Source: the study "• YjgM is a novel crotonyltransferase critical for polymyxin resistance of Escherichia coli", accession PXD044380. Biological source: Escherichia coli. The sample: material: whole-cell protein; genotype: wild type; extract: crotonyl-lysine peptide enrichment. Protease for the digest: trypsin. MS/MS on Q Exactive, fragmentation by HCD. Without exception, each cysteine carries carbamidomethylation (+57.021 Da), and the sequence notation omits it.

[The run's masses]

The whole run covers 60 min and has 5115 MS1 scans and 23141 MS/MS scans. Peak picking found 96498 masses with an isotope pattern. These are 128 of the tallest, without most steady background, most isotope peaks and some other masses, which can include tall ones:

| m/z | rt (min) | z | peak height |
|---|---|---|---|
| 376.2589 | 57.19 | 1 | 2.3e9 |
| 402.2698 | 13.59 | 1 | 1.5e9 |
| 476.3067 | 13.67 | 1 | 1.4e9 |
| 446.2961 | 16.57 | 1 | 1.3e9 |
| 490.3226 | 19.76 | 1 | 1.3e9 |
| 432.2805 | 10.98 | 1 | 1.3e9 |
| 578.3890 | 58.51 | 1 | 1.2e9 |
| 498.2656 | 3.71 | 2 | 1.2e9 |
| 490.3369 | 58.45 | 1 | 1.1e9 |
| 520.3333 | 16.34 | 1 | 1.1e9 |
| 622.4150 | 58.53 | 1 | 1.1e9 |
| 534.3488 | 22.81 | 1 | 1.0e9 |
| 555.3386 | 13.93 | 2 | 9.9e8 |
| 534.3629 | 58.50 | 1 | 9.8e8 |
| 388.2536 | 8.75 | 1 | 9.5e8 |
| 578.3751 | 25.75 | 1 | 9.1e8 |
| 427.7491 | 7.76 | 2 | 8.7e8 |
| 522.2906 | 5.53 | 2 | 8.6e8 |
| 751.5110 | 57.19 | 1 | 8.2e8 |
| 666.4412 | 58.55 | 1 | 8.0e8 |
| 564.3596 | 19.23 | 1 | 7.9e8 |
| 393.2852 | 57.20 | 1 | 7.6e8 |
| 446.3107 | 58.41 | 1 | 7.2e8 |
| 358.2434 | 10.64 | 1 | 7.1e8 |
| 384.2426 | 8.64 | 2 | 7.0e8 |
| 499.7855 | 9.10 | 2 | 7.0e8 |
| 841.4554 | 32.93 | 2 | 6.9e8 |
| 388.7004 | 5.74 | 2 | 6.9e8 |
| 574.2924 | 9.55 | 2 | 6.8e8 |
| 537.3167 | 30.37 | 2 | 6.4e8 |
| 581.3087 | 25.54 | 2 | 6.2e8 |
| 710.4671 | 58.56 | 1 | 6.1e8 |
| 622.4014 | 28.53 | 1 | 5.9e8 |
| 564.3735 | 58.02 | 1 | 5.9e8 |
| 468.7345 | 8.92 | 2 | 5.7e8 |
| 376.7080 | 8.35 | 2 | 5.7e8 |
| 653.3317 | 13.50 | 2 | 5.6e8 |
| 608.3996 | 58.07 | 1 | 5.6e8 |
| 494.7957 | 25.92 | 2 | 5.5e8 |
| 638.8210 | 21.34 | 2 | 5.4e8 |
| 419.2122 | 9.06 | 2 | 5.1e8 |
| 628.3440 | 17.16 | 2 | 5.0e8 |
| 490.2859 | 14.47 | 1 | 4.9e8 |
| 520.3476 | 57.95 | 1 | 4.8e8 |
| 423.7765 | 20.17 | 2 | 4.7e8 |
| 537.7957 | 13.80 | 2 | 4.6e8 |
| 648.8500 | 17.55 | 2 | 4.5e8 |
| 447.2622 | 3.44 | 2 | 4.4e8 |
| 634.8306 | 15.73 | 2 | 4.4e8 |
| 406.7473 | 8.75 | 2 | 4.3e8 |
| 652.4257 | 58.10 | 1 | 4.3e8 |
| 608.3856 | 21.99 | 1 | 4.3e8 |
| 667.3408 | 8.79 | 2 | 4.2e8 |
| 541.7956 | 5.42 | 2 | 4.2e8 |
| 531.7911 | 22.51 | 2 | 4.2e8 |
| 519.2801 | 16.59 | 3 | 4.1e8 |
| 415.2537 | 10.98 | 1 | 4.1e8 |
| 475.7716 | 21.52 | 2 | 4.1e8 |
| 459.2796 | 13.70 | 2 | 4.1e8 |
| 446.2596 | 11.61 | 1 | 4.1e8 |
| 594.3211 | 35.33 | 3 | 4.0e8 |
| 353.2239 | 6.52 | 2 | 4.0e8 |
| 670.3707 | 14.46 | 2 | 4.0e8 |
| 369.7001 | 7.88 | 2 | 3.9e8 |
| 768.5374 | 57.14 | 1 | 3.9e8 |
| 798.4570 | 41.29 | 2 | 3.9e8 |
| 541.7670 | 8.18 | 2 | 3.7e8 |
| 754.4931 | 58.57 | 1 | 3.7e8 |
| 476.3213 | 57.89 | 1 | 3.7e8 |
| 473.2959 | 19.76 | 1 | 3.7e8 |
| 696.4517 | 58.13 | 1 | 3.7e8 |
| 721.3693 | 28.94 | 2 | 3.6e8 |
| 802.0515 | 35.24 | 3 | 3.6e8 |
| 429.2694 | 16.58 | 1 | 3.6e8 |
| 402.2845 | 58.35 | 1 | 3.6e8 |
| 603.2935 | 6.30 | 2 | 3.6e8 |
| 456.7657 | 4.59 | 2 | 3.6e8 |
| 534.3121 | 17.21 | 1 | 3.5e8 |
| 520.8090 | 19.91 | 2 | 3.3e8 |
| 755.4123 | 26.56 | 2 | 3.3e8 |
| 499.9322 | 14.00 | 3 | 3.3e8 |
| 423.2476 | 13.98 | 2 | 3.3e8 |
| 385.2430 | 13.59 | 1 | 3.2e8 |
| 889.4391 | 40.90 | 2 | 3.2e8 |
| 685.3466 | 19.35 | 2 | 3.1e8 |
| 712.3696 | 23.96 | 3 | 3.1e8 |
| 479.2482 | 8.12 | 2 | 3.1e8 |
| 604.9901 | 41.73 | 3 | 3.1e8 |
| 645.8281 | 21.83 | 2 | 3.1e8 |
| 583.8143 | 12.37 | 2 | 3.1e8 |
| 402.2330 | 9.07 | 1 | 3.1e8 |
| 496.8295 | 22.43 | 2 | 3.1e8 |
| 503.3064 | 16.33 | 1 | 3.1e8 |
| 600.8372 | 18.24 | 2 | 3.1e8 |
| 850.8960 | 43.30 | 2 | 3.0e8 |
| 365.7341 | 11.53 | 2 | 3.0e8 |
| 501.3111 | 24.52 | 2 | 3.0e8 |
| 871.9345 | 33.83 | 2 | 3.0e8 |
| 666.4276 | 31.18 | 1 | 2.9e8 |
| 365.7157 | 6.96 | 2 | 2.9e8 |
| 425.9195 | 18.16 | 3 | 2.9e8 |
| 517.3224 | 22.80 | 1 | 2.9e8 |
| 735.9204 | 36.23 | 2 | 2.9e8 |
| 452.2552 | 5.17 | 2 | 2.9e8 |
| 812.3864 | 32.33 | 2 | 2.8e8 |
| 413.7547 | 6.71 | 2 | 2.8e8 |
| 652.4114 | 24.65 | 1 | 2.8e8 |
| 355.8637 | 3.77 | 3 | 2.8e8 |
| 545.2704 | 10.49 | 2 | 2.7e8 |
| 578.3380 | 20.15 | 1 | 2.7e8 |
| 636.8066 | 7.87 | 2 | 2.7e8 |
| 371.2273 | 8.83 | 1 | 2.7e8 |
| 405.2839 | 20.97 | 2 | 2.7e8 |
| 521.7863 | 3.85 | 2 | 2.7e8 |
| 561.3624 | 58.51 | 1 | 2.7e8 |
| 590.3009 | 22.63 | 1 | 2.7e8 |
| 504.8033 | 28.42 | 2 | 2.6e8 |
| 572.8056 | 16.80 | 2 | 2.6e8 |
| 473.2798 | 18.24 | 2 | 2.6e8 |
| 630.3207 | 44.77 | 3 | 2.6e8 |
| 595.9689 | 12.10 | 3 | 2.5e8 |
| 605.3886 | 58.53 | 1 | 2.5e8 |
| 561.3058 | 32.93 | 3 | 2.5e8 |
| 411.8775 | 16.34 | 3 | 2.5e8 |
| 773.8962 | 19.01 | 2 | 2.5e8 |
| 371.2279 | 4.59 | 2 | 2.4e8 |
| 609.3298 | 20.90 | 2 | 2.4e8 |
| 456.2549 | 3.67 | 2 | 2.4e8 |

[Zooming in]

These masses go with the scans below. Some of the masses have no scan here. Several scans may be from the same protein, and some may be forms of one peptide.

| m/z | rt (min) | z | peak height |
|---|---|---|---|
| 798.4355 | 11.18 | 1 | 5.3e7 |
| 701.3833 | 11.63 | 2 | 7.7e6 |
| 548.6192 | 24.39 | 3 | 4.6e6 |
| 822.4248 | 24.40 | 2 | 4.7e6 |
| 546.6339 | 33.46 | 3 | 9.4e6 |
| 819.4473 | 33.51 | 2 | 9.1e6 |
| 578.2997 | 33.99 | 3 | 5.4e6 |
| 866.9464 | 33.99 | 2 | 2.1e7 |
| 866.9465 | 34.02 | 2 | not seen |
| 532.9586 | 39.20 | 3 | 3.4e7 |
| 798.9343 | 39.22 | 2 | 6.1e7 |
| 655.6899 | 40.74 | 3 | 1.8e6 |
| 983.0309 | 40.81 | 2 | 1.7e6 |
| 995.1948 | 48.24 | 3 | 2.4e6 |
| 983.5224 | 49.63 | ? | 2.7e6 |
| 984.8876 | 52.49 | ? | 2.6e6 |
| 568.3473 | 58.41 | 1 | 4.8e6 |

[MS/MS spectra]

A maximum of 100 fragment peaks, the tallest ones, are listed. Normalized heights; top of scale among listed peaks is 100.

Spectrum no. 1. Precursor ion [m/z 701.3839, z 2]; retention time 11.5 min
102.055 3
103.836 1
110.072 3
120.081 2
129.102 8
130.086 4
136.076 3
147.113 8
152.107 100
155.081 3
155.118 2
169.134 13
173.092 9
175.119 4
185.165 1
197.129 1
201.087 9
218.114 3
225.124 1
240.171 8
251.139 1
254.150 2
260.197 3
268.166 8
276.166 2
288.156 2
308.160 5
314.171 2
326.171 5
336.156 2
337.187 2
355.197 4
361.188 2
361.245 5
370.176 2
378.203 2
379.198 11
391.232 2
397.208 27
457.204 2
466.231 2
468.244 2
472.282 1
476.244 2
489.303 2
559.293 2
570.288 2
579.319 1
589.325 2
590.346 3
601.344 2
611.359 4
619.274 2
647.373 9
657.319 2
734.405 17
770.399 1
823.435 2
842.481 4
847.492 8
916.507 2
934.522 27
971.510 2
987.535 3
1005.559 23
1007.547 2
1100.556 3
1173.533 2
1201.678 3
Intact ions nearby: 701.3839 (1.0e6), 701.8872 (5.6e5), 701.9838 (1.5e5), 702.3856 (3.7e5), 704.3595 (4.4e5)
First choice: AEK(cr)ASLSGTQTIK, probability 99%
Fragment annotation:
- y1, 147.113
- y2, 260.197
- y3, 361.245
- y4, 489.303
- y5, 590.346
- y6, 647.373
- y7, 734.405
- y8, 847.492
- y9, 934.522
- y10, 1005.559
- y11, 1201.678
- y11++, 601.344
- b2, 201.087
- b3, 397.208
- b4, 468.244
- b7++, 378.203
- y1-H2O, 129.102
- y1-NH3, 130.086
- y4-NH3, 472.282
- y9-H2O, 916.507
- b3-H2O, 379.198
- b6-NH3++, 326.171
- a2, 173.092
- int K(cr)A-CO, 240.171
- int K(cr)A, 268.166
- int SLS, 288.156
- int K(cr)AS-H2O, 337.187
- int K(cr)AS, 355.197
- imm. E, 102.055

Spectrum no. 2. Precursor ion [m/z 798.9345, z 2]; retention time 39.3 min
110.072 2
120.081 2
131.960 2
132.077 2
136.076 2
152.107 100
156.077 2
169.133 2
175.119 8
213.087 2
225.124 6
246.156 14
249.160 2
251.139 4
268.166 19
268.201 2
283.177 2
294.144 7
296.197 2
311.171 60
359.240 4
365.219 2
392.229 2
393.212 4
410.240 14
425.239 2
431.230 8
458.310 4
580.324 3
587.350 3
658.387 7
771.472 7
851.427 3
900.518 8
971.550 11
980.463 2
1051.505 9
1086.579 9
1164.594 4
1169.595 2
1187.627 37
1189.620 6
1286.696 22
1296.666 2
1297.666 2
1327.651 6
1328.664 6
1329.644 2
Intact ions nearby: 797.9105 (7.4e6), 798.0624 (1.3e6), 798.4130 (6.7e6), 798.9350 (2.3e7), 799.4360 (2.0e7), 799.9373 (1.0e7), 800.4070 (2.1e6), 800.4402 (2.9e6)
First choice: NK(cr)VTDAEIAEVLAR, probability 99%
Fragment annotation:
- y1, 175.119
- y2, 246.156
- y3, 359.240
- y4, 458.310
- y5, 587.350
- y6, 658.387
- y7, 771.472
- y8, 900.518
- y9, 971.550
- y10, 1086.579
- y11, 1187.627
- y12, 1286.696
- b2, 311.171
- b3, 410.240
- b2-NH3, 294.144
- b3-H2O, 392.229
- b3-NH3, 393.212
- a2, 283.177
- int K(cr)V-CO, 268.201
- int K(cr)V, 296.197

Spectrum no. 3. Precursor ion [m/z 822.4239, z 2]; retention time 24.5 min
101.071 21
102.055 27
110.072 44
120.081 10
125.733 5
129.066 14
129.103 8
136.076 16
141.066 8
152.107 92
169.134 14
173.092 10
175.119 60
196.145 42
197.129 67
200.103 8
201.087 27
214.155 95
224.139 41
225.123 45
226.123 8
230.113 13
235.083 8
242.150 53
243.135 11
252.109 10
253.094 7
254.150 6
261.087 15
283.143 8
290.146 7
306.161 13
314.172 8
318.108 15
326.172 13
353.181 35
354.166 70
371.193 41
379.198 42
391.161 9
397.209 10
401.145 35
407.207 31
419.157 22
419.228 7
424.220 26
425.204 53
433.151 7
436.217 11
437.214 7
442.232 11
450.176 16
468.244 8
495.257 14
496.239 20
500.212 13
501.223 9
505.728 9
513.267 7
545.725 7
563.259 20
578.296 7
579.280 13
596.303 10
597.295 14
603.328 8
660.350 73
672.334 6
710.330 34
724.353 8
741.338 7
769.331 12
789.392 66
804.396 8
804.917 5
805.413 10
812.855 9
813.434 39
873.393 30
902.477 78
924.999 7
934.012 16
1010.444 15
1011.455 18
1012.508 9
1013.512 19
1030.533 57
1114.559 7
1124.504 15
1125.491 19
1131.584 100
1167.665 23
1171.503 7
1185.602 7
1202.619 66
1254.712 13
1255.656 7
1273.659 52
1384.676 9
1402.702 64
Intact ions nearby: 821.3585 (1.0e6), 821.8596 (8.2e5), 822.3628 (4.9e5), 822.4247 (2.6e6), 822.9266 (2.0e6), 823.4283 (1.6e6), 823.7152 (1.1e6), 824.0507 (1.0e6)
First choice: QLEAATQLEGK(cr)TMR, probability 99%
Fragment annotation:
- y1, 175.119
- y2, 306.161
- y3, 407.207
- y4, 603.328
- y5, 660.350
- y6, 789.392
- y7, 902.477
- y8, 1030.533
- y9, 1131.584
- y10, 1202.619
- y11, 1273.659
- y12, 1402.702
- b2, 242.150
- b3, 371.193
- b4, 442.232
- b5, 513.267
- y8-NH3, 1013.512
- y9-NH3, 1114.559
- y10-NH3, 1185.602
- y11-H2O, 1255.656
- b2-H2O, 224.139
- b2-NH3, 225.123
- b3-H2O, 353.181
- b3-NH3, 354.166
- b4-H2O, 424.220
- b4-NH3, 425.204
- b5-H2O, 495.257
- b5-NH3, 496.239
- b6-H2O, 596.303
- a1, 101.071
- a2, 214.155
- int AT, 173.092
- int EA, 201.087
- int TQ, 230.113
- int LE, 243.135
- int GK(cr), 254.150
- int LEA, 314.172
- imm. E, 102.055

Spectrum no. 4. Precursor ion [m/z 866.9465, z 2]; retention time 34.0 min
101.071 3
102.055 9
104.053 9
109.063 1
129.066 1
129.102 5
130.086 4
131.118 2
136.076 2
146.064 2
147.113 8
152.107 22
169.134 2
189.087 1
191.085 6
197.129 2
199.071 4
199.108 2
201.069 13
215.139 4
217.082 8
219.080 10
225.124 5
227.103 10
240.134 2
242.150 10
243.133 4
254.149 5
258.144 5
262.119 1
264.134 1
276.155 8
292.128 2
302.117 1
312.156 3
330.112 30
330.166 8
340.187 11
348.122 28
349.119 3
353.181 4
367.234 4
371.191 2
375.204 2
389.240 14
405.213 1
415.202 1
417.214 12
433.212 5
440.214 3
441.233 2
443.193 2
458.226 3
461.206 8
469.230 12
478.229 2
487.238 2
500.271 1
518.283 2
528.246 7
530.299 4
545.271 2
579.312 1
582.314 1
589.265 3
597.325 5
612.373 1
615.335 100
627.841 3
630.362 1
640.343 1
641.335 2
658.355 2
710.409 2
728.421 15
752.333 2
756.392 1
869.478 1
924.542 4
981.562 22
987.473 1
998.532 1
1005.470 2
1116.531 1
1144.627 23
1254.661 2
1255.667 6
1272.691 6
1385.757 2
First choice: MSELQYGK(cr)IPELEK, probability 99%
Fragment annotation:
- y1, 147.113
- y2, 276.155
- y3, 389.240
- y4, 518.283
- y5, 615.335
- y6, 728.421
- y7, 924.542
- y8, 981.562
- y9, 1144.627
- y10, 1272.691
- y11, 1385.757
- b2, 219.080
- b3, 348.122
- b4, 461.206
- b5, 589.265
- b6, 752.333
- b8, 1005.470
- y1-H2O, 129.102
- y1-NH3, 130.086
- y2-H2O, 258.144
- y4-H2O, 500.271
- y5-H2O, 597.325
- y6-H2O, 710.409
- y10-NH3, 1255.667
- y10-H2O++, 627.841
- b2-H2O, 201.069
- b3-H2O, 330.112
- b4-H2O, 443.193
- a2, 191.085
- a4, 433.212
- int SE-CO, 189.087
- int SE-H2O, 199.071
- int PE-CO, 199.108
- int EL-CO, 215.139
- int SE, 217.082
- int EL-H2O, 225.124
- int PE, 227.103
- int LQ, 242.150
- int EL, 243.133
- int GK(cr), 254.149
- int QY-CO, 264.134
- int QY, 292.128
- int SEL-H2O, 312.156
- int SEL, 330.166
- int IPE, 340.187
- int ELQ-H2O, 353.181
- int GK(cr)I, 367.234
- int ELQ, 371.191
- int LQY, 405.213
- int YGK(cr), 417.214
- int SELQ, 458.226
- int PELE, 469.230
- int YGK(cr)I, 530.299
- int QYGK(cr), 545.271
- imm. Q, 101.071
- imm. E, 102.055
- imm. M, 104.053
- imm. Y, 136.076

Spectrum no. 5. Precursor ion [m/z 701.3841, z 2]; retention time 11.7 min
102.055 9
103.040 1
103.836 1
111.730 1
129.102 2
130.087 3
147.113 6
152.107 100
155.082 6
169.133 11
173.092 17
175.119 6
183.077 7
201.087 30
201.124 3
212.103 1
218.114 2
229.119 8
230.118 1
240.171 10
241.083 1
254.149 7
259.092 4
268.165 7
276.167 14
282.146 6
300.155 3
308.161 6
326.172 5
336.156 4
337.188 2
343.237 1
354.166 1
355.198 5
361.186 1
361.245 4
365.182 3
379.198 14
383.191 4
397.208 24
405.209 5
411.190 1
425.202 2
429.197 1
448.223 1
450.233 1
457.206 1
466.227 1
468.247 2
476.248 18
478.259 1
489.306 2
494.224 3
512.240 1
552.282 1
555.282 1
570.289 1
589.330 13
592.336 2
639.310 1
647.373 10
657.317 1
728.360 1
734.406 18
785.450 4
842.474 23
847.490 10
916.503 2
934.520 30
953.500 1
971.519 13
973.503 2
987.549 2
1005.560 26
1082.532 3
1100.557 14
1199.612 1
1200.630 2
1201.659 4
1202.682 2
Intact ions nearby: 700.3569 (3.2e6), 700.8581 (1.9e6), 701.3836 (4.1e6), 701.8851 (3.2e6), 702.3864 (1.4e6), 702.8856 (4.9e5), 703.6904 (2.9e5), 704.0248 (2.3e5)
Same precursor as scan 1 and at about the same time. Shared peaks include that scan's y1, y3, y4, y6, y7, y8, y9 and y10.
First choice: AEK(cr)ASLSGTQTIK, probability 99%
Fragment annotation:
- y1, 147.113
- y3, 361.245
- y4, 489.306
- y6, 647.373
- y7, 734.406
- y8, 847.490
- y9, 934.520
- y10, 1005.560
- b2, 201.087
- b3, 397.208
- b4, 468.247
- b5, 555.282
- y1-H2O, 129.102
- y1-NH3, 130.087
- y3-H2O, 343.237
- y9-H2O, 916.503
- y10-H2O, 987.549
- y11-H2O++, 592.336
- b2-H2O, 183.077
- b3-H2O, 379.198
- b4-H2O, 450.233
- b6-NH3++, 326.172
- a2, 173.092
- int K(cr)AS-H2O, 337.188
- int K(cr)AS, 355.198
- imm. E, 102.055

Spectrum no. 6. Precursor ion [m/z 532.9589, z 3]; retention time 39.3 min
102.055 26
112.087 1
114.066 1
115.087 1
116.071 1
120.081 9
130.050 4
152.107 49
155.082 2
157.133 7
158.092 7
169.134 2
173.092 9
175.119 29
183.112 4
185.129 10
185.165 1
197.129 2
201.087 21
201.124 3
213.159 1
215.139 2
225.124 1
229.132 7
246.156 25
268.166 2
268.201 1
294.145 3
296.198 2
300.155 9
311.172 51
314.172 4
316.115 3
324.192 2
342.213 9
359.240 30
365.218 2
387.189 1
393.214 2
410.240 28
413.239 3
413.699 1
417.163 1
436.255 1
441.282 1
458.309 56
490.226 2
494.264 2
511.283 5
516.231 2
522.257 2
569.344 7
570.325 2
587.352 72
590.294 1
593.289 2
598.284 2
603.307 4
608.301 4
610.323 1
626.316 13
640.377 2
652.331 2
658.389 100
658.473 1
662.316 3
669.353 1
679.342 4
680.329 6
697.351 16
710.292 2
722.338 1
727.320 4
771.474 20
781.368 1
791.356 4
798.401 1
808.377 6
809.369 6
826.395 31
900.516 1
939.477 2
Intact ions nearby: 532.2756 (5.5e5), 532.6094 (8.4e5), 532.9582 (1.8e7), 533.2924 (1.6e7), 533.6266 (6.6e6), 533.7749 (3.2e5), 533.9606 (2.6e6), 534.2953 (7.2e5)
The same neutral mass as scan 2, at another charge and at about the same time. The peaks in common include that scan's y1, y2, y3, y4, y5, y6, y7 and y8.
First choice: NK(cr)VTDAEIAEVLAR, probability 99%
Fragment annotation:
- y1, 175.119
- y2, 246.156
- y3, 359.240
- y4, 458.309
- y5, 587.352
- y6, 658.389
- y7, 771.474
- y8, 900.516
- b2, 311.172
- b3, 410.240
- b4, 511.283
- b5, 626.316
- b6, 697.351
- b7, 826.395
- b7++, 413.699
- b8, 939.477
- y1-NH3, 158.092
- y2-NH3, 229.132
- y3-NH3, 342.213
- y4-NH3, 441.282
- y5-H2O, 569.344
- y5-NH3, 570.325
- y6-H2O, 640.377
- b2-NH3, 294.145
- b3-NH3, 393.214
- b4-NH3, 494.264
- b5-H2O, 608.301
- b6-H2O, 679.342
- b6-NH3, 680.329
- b7-H2O, 808.377
- b7-NH3, 809.369
- a6, 669.353
- a7, 798.401
- int IA-CO, 157.133
- int AE-CO, 173.092
- int VT-H2O, 183.112
- int IA, 185.129
- int VL-CO, 185.165
- int AE, 201.087
- int VT, 201.124
- int VL, 213.159
- int K(cr)V-CO, 268.201
- int K(cr)V, 296.198
- int AEV, 300.155
- int AEI, 314.172
- int DAE, 316.115
- int VTDA, 387.189
- int IAEV, 413.239
- int TDAE, 417.163
- imm. E, 102.055
- imm. R-NH3, 112.087

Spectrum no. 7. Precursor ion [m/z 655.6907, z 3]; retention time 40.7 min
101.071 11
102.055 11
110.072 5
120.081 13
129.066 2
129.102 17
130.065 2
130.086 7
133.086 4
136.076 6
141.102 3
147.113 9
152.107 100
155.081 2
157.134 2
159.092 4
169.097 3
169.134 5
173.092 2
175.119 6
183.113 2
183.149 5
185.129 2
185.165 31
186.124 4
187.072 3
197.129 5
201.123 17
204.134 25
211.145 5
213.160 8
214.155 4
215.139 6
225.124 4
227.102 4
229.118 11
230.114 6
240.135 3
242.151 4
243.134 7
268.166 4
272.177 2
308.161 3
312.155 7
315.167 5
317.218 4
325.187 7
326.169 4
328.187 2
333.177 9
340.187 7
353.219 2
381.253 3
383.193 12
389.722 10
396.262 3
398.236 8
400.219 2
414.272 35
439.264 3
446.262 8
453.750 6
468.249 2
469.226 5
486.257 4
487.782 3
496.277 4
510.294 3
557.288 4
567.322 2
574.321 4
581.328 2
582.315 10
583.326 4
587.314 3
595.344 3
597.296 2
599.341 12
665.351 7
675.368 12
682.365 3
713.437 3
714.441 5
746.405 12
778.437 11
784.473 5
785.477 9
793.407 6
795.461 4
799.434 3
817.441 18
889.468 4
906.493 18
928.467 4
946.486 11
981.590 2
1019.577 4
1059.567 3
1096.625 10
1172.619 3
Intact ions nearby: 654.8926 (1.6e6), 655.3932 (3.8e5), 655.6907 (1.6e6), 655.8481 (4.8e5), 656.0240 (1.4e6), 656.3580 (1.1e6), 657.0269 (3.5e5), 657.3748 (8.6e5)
First choice: IPELEK(cr)QLEAATQLEGK, probability 99%
Fragment annotation:
- y1, 147.113
- y2, 204.134
- y3, 333.177
- y4, 446.262
- y5, 574.321
- y6, 675.368
- y7, 746.405
- y8, 817.441
- y9, 946.486
- y10, 1059.567
- b2, 211.145
- b3, 340.187
- b5, 582.315
- b6, 778.437
- b6++, 389.722
- b7, 906.493
- b7++, 453.750
- b8, 1019.577
- b8++, 510.294
- y1-H2O, 129.102
- y1-NH3, 130.086
- y2-H2O, 186.124
- y3-H2O, 315.167
- y5-NH3, 557.288
- y8-H2O, 799.434
- y8-H2O++, 400.219
- y9-H2O, 928.467
- b7-NH3, 889.468
- a2, 183.149
- int PELE, 469.226
- int PELEK(cr), 665.351
- int PELEK(cr)Q, 793.407
- imm. Q, 101.071
- imm. E, 102.055

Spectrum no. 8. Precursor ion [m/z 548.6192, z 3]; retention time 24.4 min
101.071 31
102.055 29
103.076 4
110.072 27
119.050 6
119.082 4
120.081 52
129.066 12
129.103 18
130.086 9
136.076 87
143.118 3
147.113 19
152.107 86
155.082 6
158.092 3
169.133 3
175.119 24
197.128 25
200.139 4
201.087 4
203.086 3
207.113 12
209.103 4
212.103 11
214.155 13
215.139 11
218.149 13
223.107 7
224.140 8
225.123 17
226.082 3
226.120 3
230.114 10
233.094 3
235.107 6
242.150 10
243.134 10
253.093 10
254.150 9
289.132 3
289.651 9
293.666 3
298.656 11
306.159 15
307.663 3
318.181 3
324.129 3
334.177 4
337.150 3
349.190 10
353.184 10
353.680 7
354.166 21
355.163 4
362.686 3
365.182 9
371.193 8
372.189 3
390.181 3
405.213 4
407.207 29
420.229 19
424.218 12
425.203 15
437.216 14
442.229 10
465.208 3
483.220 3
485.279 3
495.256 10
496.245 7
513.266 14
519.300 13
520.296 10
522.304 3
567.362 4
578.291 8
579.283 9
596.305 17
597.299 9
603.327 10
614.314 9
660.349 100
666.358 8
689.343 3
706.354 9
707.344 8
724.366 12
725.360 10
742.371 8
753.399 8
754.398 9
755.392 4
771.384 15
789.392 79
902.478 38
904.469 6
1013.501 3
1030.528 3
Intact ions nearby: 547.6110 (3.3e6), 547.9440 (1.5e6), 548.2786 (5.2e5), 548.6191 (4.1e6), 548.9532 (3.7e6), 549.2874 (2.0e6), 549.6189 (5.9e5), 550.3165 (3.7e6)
Same neutral mass as scan 3, in a different charge state and at about the same time. Shared peaks include scan 3's y1, y2, y3, y4, y5, y6, y7 and y8.
First choice: QLEAATQLEGK(cr)TMR, probability 99%
Fragment annotation:
- y1, 175.119
- y2, 306.159
- y3, 407.207
- y4, 603.327
- y5, 660.349
- y6, 789.392
- y7, 902.478
- y8, 1030.528
- b2, 242.150
- b3, 371.193
- b4, 442.229
- b5, 513.266
- b6, 614.314
- b7, 742.371
- y1-NH3, 158.092
- y2-NH3, 289.132
- y3-NH3, 390.181
- y6-H2O, 771.384
- y8-NH3, 1013.501
- b2-H2O, 224.140
- b2-NH3, 225.123
- b3-H2O, 353.184
- b3-NH3, 354.166
- b4-H2O, 424.218
- b4-NH3, 425.203
- b5-H2O, 495.256
- b5-NH3, 496.245
- b6-H2O, 596.305
- b7-H2O, 724.366
- a1, 101.071
- a2, 214.155
- int EA, 201.087
- int TQ-H2O, 212.103
- int LE-CO, 215.139
- int TQ, 230.114
- int TM, 233.094
- int LE, 243.134
- int GK(cr), 254.150
- int AATQ, 372.189
- imm. E, 102.055
Looks chimeric with: IAHDISSYSFVAMAK, 3+, precursor 547.28. Ions: y1 147.113, y2 218.149, y3 349.190, y4 420.229, b4 437.216, y5 519.300, y7 753.399

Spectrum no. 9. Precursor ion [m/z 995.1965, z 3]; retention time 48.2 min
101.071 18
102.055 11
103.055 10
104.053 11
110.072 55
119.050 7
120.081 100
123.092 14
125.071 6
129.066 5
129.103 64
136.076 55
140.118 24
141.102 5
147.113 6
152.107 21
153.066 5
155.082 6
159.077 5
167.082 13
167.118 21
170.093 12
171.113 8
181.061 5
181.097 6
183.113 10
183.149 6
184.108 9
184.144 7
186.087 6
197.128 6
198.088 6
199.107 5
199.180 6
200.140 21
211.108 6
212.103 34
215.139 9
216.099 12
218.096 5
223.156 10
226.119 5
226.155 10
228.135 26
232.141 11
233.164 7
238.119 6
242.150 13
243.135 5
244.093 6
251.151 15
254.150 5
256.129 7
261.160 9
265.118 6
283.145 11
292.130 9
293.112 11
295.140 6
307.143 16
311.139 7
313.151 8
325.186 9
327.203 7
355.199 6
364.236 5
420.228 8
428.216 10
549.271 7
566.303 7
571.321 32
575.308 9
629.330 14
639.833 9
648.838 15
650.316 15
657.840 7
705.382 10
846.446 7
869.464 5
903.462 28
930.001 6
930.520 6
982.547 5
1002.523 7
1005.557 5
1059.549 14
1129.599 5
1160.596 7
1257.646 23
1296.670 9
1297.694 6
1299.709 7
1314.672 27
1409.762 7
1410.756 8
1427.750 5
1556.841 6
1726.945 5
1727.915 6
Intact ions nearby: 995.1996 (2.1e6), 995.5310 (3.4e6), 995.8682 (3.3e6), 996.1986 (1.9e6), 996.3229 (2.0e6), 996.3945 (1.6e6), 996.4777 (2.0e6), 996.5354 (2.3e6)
First choice: AGLADPNRPIGSFLFLGPTGVGK(cr)TELCK, probability 99%
Fragment annotation:
- y1, 147.113
- y2, 307.143
- y3, 420.228
- y4, 549.271
- y5, 650.316
- y6, 846.446
- y7, 903.462
- y8, 1002.523
- y9, 1059.549
- y10, 1160.596
- y11, 1257.646
- y11++, 629.330
- y12, 1314.672
- y12++, 657.840
- y13, 1427.750
- b2, 129.066
- b3, 242.150
- b5, 428.216
- b10, 1005.557
- b12++, 575.308
- b13, 1296.670
- b13++, 648.838
- b14, 1409.762
- b14++, 705.382
- b15, 1556.841
- b17, 1726.945
- y1-H2O, 129.103
- b12-H2O++, 566.303
- b13-H2O++, 639.833
- a2, 101.071
- int GPT-H2O, 238.119
- int GPT, 256.129
- int GSF, 292.130
- int GPTG, 313.151
- int GK(cr)T, 355.199
- imm. E, 102.055
- imm. F, 120.081
- b14 isotope, 1410.756

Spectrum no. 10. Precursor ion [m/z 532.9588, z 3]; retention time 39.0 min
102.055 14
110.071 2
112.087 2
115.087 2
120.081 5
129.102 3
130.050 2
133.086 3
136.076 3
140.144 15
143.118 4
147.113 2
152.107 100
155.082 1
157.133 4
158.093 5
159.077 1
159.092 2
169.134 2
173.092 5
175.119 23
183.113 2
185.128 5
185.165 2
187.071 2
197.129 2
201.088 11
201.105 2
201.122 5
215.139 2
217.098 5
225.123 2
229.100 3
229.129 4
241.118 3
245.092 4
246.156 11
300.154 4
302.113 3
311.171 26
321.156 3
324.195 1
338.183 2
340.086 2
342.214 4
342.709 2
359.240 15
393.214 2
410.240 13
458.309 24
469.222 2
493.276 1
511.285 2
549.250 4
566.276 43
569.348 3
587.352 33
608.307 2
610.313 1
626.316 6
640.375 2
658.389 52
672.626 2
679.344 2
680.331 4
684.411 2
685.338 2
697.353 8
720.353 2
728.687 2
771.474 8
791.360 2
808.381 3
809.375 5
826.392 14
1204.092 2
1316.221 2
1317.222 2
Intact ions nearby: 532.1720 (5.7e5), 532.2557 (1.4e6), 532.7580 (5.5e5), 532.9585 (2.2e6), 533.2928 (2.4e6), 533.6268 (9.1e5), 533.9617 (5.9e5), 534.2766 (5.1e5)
The same neutral mass as scan 2, in a different charge state and at about the same time. The peaks in common include scan 2's b3, y1, y2, y3, y4, y5, y6 and y7.
First choice: NK(cr)VTDAEIAEVLAR, probability 99%
Fragment annotation:
- y1, 175.119
- y2, 246.156
- y3, 359.240
- y4, 458.309
- y5, 587.352
- y6, 658.389
- y7, 771.474
- b2, 311.171
- b3, 410.240
- b4, 511.285
- b5, 626.316
- b6, 697.353
- b7, 826.392
- y1-NH3, 158.093
- y2-NH3, 229.129
- y3-NH3, 342.214
- y6-H2O, 640.375
- b3-NH3, 393.214
- b4-H2O, 493.276
- b5-H2O, 608.307
- b6-H2O, 679.344
- b6-NH3, 680.331
- b7-H2O, 808.381
- b7-NH3, 809.375
- int IA-CO, 157.133
- int DA-CO, 159.077
- int AE-CO, 173.092
- int VT-H2O, 183.113
- int IA, 185.128
- int DA, 187.071
- int AE, 201.088
- int VT, 201.122
- int AEV, 300.154
- imm. E, 102.055
- imm. R-NH3, 112.087

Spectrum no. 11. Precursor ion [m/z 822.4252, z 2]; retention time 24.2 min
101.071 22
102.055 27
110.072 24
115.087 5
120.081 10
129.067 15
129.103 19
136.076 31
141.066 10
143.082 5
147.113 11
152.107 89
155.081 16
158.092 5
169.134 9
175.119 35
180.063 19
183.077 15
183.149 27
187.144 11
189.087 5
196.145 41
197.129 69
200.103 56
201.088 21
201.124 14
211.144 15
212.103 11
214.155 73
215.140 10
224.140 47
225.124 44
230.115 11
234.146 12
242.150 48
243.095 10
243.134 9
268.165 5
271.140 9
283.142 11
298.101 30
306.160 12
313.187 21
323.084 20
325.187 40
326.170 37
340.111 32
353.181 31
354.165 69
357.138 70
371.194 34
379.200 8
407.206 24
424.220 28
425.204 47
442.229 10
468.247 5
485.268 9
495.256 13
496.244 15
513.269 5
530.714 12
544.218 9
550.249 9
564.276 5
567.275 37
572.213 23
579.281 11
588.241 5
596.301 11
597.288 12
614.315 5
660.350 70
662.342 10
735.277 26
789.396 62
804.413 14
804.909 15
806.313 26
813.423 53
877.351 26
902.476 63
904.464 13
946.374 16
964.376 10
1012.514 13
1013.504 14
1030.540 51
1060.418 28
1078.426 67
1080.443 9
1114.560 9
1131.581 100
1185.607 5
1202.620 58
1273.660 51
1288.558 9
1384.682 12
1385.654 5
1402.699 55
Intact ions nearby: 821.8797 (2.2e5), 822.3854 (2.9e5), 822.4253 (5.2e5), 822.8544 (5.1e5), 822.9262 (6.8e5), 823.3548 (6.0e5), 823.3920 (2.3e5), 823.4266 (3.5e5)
The same neutral mass as scan 8, at another charge and at about the same time. Shared peaks include that scan's b6, y1, y2, y3, y5, y6, y7 and y8.
First choice: QLEAATQLEGK(cr)TMR, probability 99%
Fragment annotation:
- y1, 175.119
- y2, 306.160
- y3, 407.206
- y5, 660.350
- y6, 789.396
- y7, 902.476
- y8, 1030.540
- y9, 1131.581
- y10, 1202.620
- y11, 1273.660
- y12, 1402.699
- b2, 242.150
- b3, 371.194
- b4, 442.229
- b5, 513.269
- b6, 614.315
- y1-NH3, 158.092
- y8-H2O, 1012.514
- y8-NH3, 1013.504
- y9-NH3, 1114.560
- y12-H2O, 1384.682
- b2-H2O, 224.140
- b2-NH3, 225.124
- b3-H2O, 353.181
- b3-NH3, 354.165
- b4-H2O, 424.220
- b4-NH3, 425.204
- b5-H2O, 495.256
- b5-NH3, 496.244
- b6-H2O, 596.301
- b6-NH3, 597.288
- a1, 101.071
- a2, 214.155
- precursor-H2O++, 813.423
- int AA-CO, 115.087
- int AA, 143.082
- int EA-H2O, 183.077
- int EA, 201.088
- int TQ-H2O, 212.103
- int LE-CO, 215.140
- int TQ, 230.115
- int LE, 243.134
- imm. E, 102.055

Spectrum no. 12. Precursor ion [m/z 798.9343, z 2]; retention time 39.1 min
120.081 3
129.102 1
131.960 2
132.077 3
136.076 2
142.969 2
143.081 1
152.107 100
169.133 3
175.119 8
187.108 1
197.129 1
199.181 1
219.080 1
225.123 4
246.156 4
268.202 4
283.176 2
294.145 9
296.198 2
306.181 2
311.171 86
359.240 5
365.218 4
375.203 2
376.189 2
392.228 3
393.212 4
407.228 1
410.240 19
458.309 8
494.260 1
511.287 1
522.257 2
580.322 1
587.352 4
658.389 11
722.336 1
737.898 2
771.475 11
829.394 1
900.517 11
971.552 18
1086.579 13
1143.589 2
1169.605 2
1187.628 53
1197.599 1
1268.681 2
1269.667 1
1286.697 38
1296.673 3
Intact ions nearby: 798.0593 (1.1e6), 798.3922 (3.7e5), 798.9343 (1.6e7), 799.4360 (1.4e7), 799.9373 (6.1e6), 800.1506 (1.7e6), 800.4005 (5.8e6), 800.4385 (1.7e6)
Same precursor as scan 2 and at about the same time. Shared peaks include that scan's y5, y6, y7, y8, y9, y10, y11 and y12.
First choice: NK(cr)VTDAEIAEVLAR, probability 99%
Fragment annotation:
- y1, 175.119
- y2, 246.156
- y3, 359.240
- y4, 458.309
- y5, 587.352
- y6, 658.389
- y7, 771.475
- y8, 900.517
- y9, 971.552
- y10, 1086.579
- y11, 1187.628
- y12, 1286.697
- b2, 311.171
- b3, 410.240
- b4, 511.287
- y12-H2O, 1268.681
- y12-NH3, 1269.667
- b2-NH3, 294.145
- b3-H2O, 392.228
- b3-NH3, 393.212
- b4-NH3, 494.260
- a2, 283.176
- int K(cr)V-CO, 268.202
- int K(cr)V, 296.198

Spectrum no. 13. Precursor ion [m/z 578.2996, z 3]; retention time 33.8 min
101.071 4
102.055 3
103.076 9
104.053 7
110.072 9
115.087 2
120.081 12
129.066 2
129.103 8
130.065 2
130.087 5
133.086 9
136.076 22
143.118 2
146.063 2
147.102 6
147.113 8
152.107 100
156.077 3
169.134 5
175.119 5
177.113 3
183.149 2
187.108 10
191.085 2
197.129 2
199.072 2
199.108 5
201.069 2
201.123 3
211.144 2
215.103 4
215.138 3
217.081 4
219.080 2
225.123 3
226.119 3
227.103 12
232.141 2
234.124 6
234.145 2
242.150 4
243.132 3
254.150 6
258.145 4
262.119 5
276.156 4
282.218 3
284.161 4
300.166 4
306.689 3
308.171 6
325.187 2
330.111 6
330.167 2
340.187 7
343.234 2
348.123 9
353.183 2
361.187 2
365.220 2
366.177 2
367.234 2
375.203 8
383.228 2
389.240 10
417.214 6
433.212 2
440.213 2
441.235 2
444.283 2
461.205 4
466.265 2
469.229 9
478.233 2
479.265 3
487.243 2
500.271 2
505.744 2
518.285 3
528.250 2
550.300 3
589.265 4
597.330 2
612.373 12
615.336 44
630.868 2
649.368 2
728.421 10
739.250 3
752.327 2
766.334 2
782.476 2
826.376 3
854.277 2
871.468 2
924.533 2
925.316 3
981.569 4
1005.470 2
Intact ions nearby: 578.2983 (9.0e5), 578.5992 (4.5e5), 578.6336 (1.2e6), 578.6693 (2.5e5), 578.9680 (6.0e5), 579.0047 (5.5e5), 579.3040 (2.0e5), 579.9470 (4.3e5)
Same neutral mass as scan 4, at another charge and at about the same time. The peaks in common include that scan's y1, y2, y3, y4, y5, y6, y7 and y8.
First choice: MSELQYGK(cr)IPELEK, probability 99%
Fragment annotation:
- y1, 147.113
- y2, 276.156
- y3, 389.240
- y4, 518.285
- y5, 615.336
- y5++, 308.171
- y6, 728.421
- y7, 924.533
- y8, 981.569
- b2, 219.080
- b3, 348.123
- b4, 461.205
- b5, 589.265
- b6, 752.327
- b8, 1005.470
- y1-H2O, 129.103
- y1-NH3, 130.087
- y2-H2O, 258.145
- y4-H2O, 500.271
- y5-H2O, 597.330
- b2-H2O, 201.069
- b3-H2O, 330.111
- a2, 191.085
- a4, 433.212
- int SEL, 330.167
- int IPE, 340.187
- int GK(cr)I, 367.234
- int YGK(cr), 417.214
- int PELE, 469.229
- imm. Q, 101.071
- imm. E, 102.055
- imm. M, 104.053
- imm. Y, 136.076

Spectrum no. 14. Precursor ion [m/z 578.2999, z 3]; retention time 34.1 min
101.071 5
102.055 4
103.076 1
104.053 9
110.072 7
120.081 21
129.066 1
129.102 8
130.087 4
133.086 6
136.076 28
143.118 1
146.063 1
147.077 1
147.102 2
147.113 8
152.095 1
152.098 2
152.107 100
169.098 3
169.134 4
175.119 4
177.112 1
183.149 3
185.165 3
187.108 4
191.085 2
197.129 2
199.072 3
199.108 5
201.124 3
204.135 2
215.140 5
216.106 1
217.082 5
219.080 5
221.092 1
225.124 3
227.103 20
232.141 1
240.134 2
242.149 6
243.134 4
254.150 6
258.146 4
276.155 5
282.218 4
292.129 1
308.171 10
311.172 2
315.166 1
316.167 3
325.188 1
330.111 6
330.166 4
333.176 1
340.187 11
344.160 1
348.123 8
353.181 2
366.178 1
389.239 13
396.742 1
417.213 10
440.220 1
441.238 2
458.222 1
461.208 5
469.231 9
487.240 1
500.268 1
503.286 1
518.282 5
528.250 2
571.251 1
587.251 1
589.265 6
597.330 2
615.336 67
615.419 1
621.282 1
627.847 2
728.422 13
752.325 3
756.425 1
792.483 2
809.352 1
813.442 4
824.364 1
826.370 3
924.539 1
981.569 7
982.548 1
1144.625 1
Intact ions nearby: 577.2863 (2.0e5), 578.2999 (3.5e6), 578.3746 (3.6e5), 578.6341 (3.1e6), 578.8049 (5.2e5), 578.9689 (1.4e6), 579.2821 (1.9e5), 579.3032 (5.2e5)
Same neutral mass as scan 4, in a different charge state and at about the same time. Shared peaks include that scan's y2, y3, y4, y5, y6, y7, y8 and y9.
First choice: MSELQYGK(cr)IPELEK, probability 99%
Fragment annotation:
- y1, 147.113
- y2, 276.155
- y3, 389.239
- y4, 518.282
- y5, 615.336
- y5++, 308.171
- y6, 728.422
- y7, 924.539
- y8, 981.569
- y9, 1144.625
- b2, 219.080
- b3, 348.123
- b4, 461.208
- b5, 589.265
- b6, 752.325
- b7, 809.352
- y1-H2O, 129.102
- y1-NH3, 130.087
- y2-H2O, 258.146
- y4-H2O, 500.268
- y5-H2O, 597.330
- y10-H2O++, 627.847
- b3-H2O, 330.111
- b5-H2O, 571.251
- a2, 191.085
- int SEL, 330.166
- int IPE, 340.187
- int YGK(cr), 417.213
- int SELQ, 458.222
- int PELE, 469.231
- imm. Q, 101.071
- imm. E, 102.055
- imm. M, 104.053
- imm. Y, 136.076

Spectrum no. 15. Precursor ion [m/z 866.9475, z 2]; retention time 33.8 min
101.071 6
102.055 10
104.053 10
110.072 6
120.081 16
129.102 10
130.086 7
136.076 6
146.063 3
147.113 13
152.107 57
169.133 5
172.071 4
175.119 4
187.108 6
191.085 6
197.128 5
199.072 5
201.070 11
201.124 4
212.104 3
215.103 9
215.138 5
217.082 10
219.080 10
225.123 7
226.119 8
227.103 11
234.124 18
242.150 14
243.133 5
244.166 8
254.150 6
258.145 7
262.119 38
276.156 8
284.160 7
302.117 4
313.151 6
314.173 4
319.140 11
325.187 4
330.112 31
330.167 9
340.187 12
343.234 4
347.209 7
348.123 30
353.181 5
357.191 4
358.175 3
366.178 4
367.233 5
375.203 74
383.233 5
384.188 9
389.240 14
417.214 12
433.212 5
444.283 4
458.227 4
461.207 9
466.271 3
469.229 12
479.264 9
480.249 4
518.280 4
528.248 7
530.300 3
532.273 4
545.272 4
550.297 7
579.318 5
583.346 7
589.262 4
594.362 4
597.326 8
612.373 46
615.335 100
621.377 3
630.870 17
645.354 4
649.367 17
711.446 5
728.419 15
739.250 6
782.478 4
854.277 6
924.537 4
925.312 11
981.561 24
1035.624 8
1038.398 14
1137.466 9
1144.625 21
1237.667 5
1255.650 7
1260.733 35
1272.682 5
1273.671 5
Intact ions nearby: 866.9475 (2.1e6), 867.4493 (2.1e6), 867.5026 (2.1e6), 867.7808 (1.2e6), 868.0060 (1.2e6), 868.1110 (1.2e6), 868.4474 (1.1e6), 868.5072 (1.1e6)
The same precursor as scan 4 and at about the same time. Recurring here: scan 4's y3, y4, y5, y6, y7, y8, y9 and y10.
First choice: MSELQYGK(cr)IPELEK, probability 99%
Fragment annotation:
- y1, 147.113
- y2, 276.156
- y3, 389.240
- y4, 518.280
- y5, 615.335
- y6, 728.419
- y7, 924.537
- y8, 981.561
- y9, 1144.625
- y10, 1272.682
- b2, 219.080
- b3, 348.123
- b4, 461.207
- b5, 589.262
- y1-H2O, 129.102
- y1-NH3, 130.086
- y2-H2O, 258.145
- y5-H2O, 597.326
- y10-NH3, 1255.650
- b2-H2O, 201.070
- b3-H2O, 330.112
- a2, 191.085
- a4, 433.212
- int SEL, 330.167
- int IPE, 340.187
- int GK(cr)I, 367.233
- int YGK(cr), 417.214
- int SELQ, 458.227
- int PELE, 469.229
- int YGK(cr)I, 530.300
- int QYGK(cr), 545.272
- imm. Q, 101.071
- imm. E, 102.055
- imm. M, 104.053
- imm. Y, 136.076

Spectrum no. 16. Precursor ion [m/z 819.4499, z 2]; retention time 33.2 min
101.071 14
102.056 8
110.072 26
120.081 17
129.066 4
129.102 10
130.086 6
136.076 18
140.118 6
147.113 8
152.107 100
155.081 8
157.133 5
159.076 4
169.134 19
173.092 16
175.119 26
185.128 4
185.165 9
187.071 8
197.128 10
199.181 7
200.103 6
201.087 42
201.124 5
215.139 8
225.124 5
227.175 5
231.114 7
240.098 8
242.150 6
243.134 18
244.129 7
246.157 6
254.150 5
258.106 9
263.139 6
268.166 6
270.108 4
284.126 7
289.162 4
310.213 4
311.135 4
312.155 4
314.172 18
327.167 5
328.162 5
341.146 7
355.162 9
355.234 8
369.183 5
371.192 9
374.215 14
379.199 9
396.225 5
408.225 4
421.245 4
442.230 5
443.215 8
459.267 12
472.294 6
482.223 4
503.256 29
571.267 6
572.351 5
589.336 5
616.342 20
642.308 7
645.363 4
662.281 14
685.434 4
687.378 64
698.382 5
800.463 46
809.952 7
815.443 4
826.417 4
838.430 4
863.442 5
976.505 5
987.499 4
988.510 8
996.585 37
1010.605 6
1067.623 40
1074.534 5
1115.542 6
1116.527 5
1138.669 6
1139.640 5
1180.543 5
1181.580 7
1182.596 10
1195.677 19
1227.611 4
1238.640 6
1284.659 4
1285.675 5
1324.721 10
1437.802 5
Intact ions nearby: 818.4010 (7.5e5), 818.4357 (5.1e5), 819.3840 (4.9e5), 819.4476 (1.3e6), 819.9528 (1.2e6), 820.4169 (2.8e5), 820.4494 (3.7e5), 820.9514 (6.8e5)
First choice: AELEQAK(cr)IAIEQAR, probability 99%
Fragment annotation:
- y1, 175.119
- y2, 246.157
- y3, 374.215
- y4, 503.256
- y5, 616.342
- y6, 687.378
- y7, 800.463
- y8, 996.585
- y9, 1067.623
- y10, 1195.677
- y11, 1324.721
- y12, 1437.802
- b2, 201.087
- b3, 314.172
- b4, 443.215
- b5, 571.267
- b6, 642.308
- b7, 838.430
- y10-H2O++, 589.336
- a2, 173.092
- int LEQ, 371.192
- int QAK(cr), 396.225
- int LEQA, 442.230
- imm. Q, 101.071
- imm. E, 102.056

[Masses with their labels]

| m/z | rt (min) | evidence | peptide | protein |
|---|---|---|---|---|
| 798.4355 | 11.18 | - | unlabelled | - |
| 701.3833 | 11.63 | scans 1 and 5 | AEK(cr)ASLSGTQTIK | clpB |
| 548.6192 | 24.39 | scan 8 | QLEAATQLEGK(cr)TMR | clpB |
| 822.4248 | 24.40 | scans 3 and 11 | QLEAATQLEGK(cr)TMR | clpB |
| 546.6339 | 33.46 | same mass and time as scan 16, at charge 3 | AELEQAK(cr)IAIEQAR | clpB |
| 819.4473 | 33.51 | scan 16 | AELEQAK(cr)IAIEQAR | clpB |
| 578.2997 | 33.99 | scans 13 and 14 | MSELQYGK(cr)IPELEK | clpB |
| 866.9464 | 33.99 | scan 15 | MSELQYGK(cr)IPELEK | clpB |
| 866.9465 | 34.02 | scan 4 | MSELQYGK(cr)IPELEK | clpB |
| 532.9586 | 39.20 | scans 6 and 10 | NK(cr)VTDAEIAEVLAR | clpB |
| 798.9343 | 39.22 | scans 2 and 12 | NK(cr)VTDAEIAEVLAR | clpB |
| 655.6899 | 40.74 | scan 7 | IPELEK(cr)QLEAATQLEGK | clpB |
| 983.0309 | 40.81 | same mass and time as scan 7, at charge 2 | IPELEK(cr)QLEAATQLEGK | clpB |
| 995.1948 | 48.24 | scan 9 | AGLADPNRPIGSFLFLGPTGVGK(cr)TELCK | clpB |
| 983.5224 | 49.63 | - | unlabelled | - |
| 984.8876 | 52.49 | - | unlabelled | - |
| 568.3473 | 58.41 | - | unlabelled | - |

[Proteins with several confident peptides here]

- Scans 1, 2, 3, 4, 5, 6, 7, 8, 9, 10, 11, 12, 13, 14, 15 and 16: 7 peptides of Chaperone protein ClpB (clpB, P63285). These scans cover residues 464-490, 498-525, 529-542 and 589-616 of its 857 residues.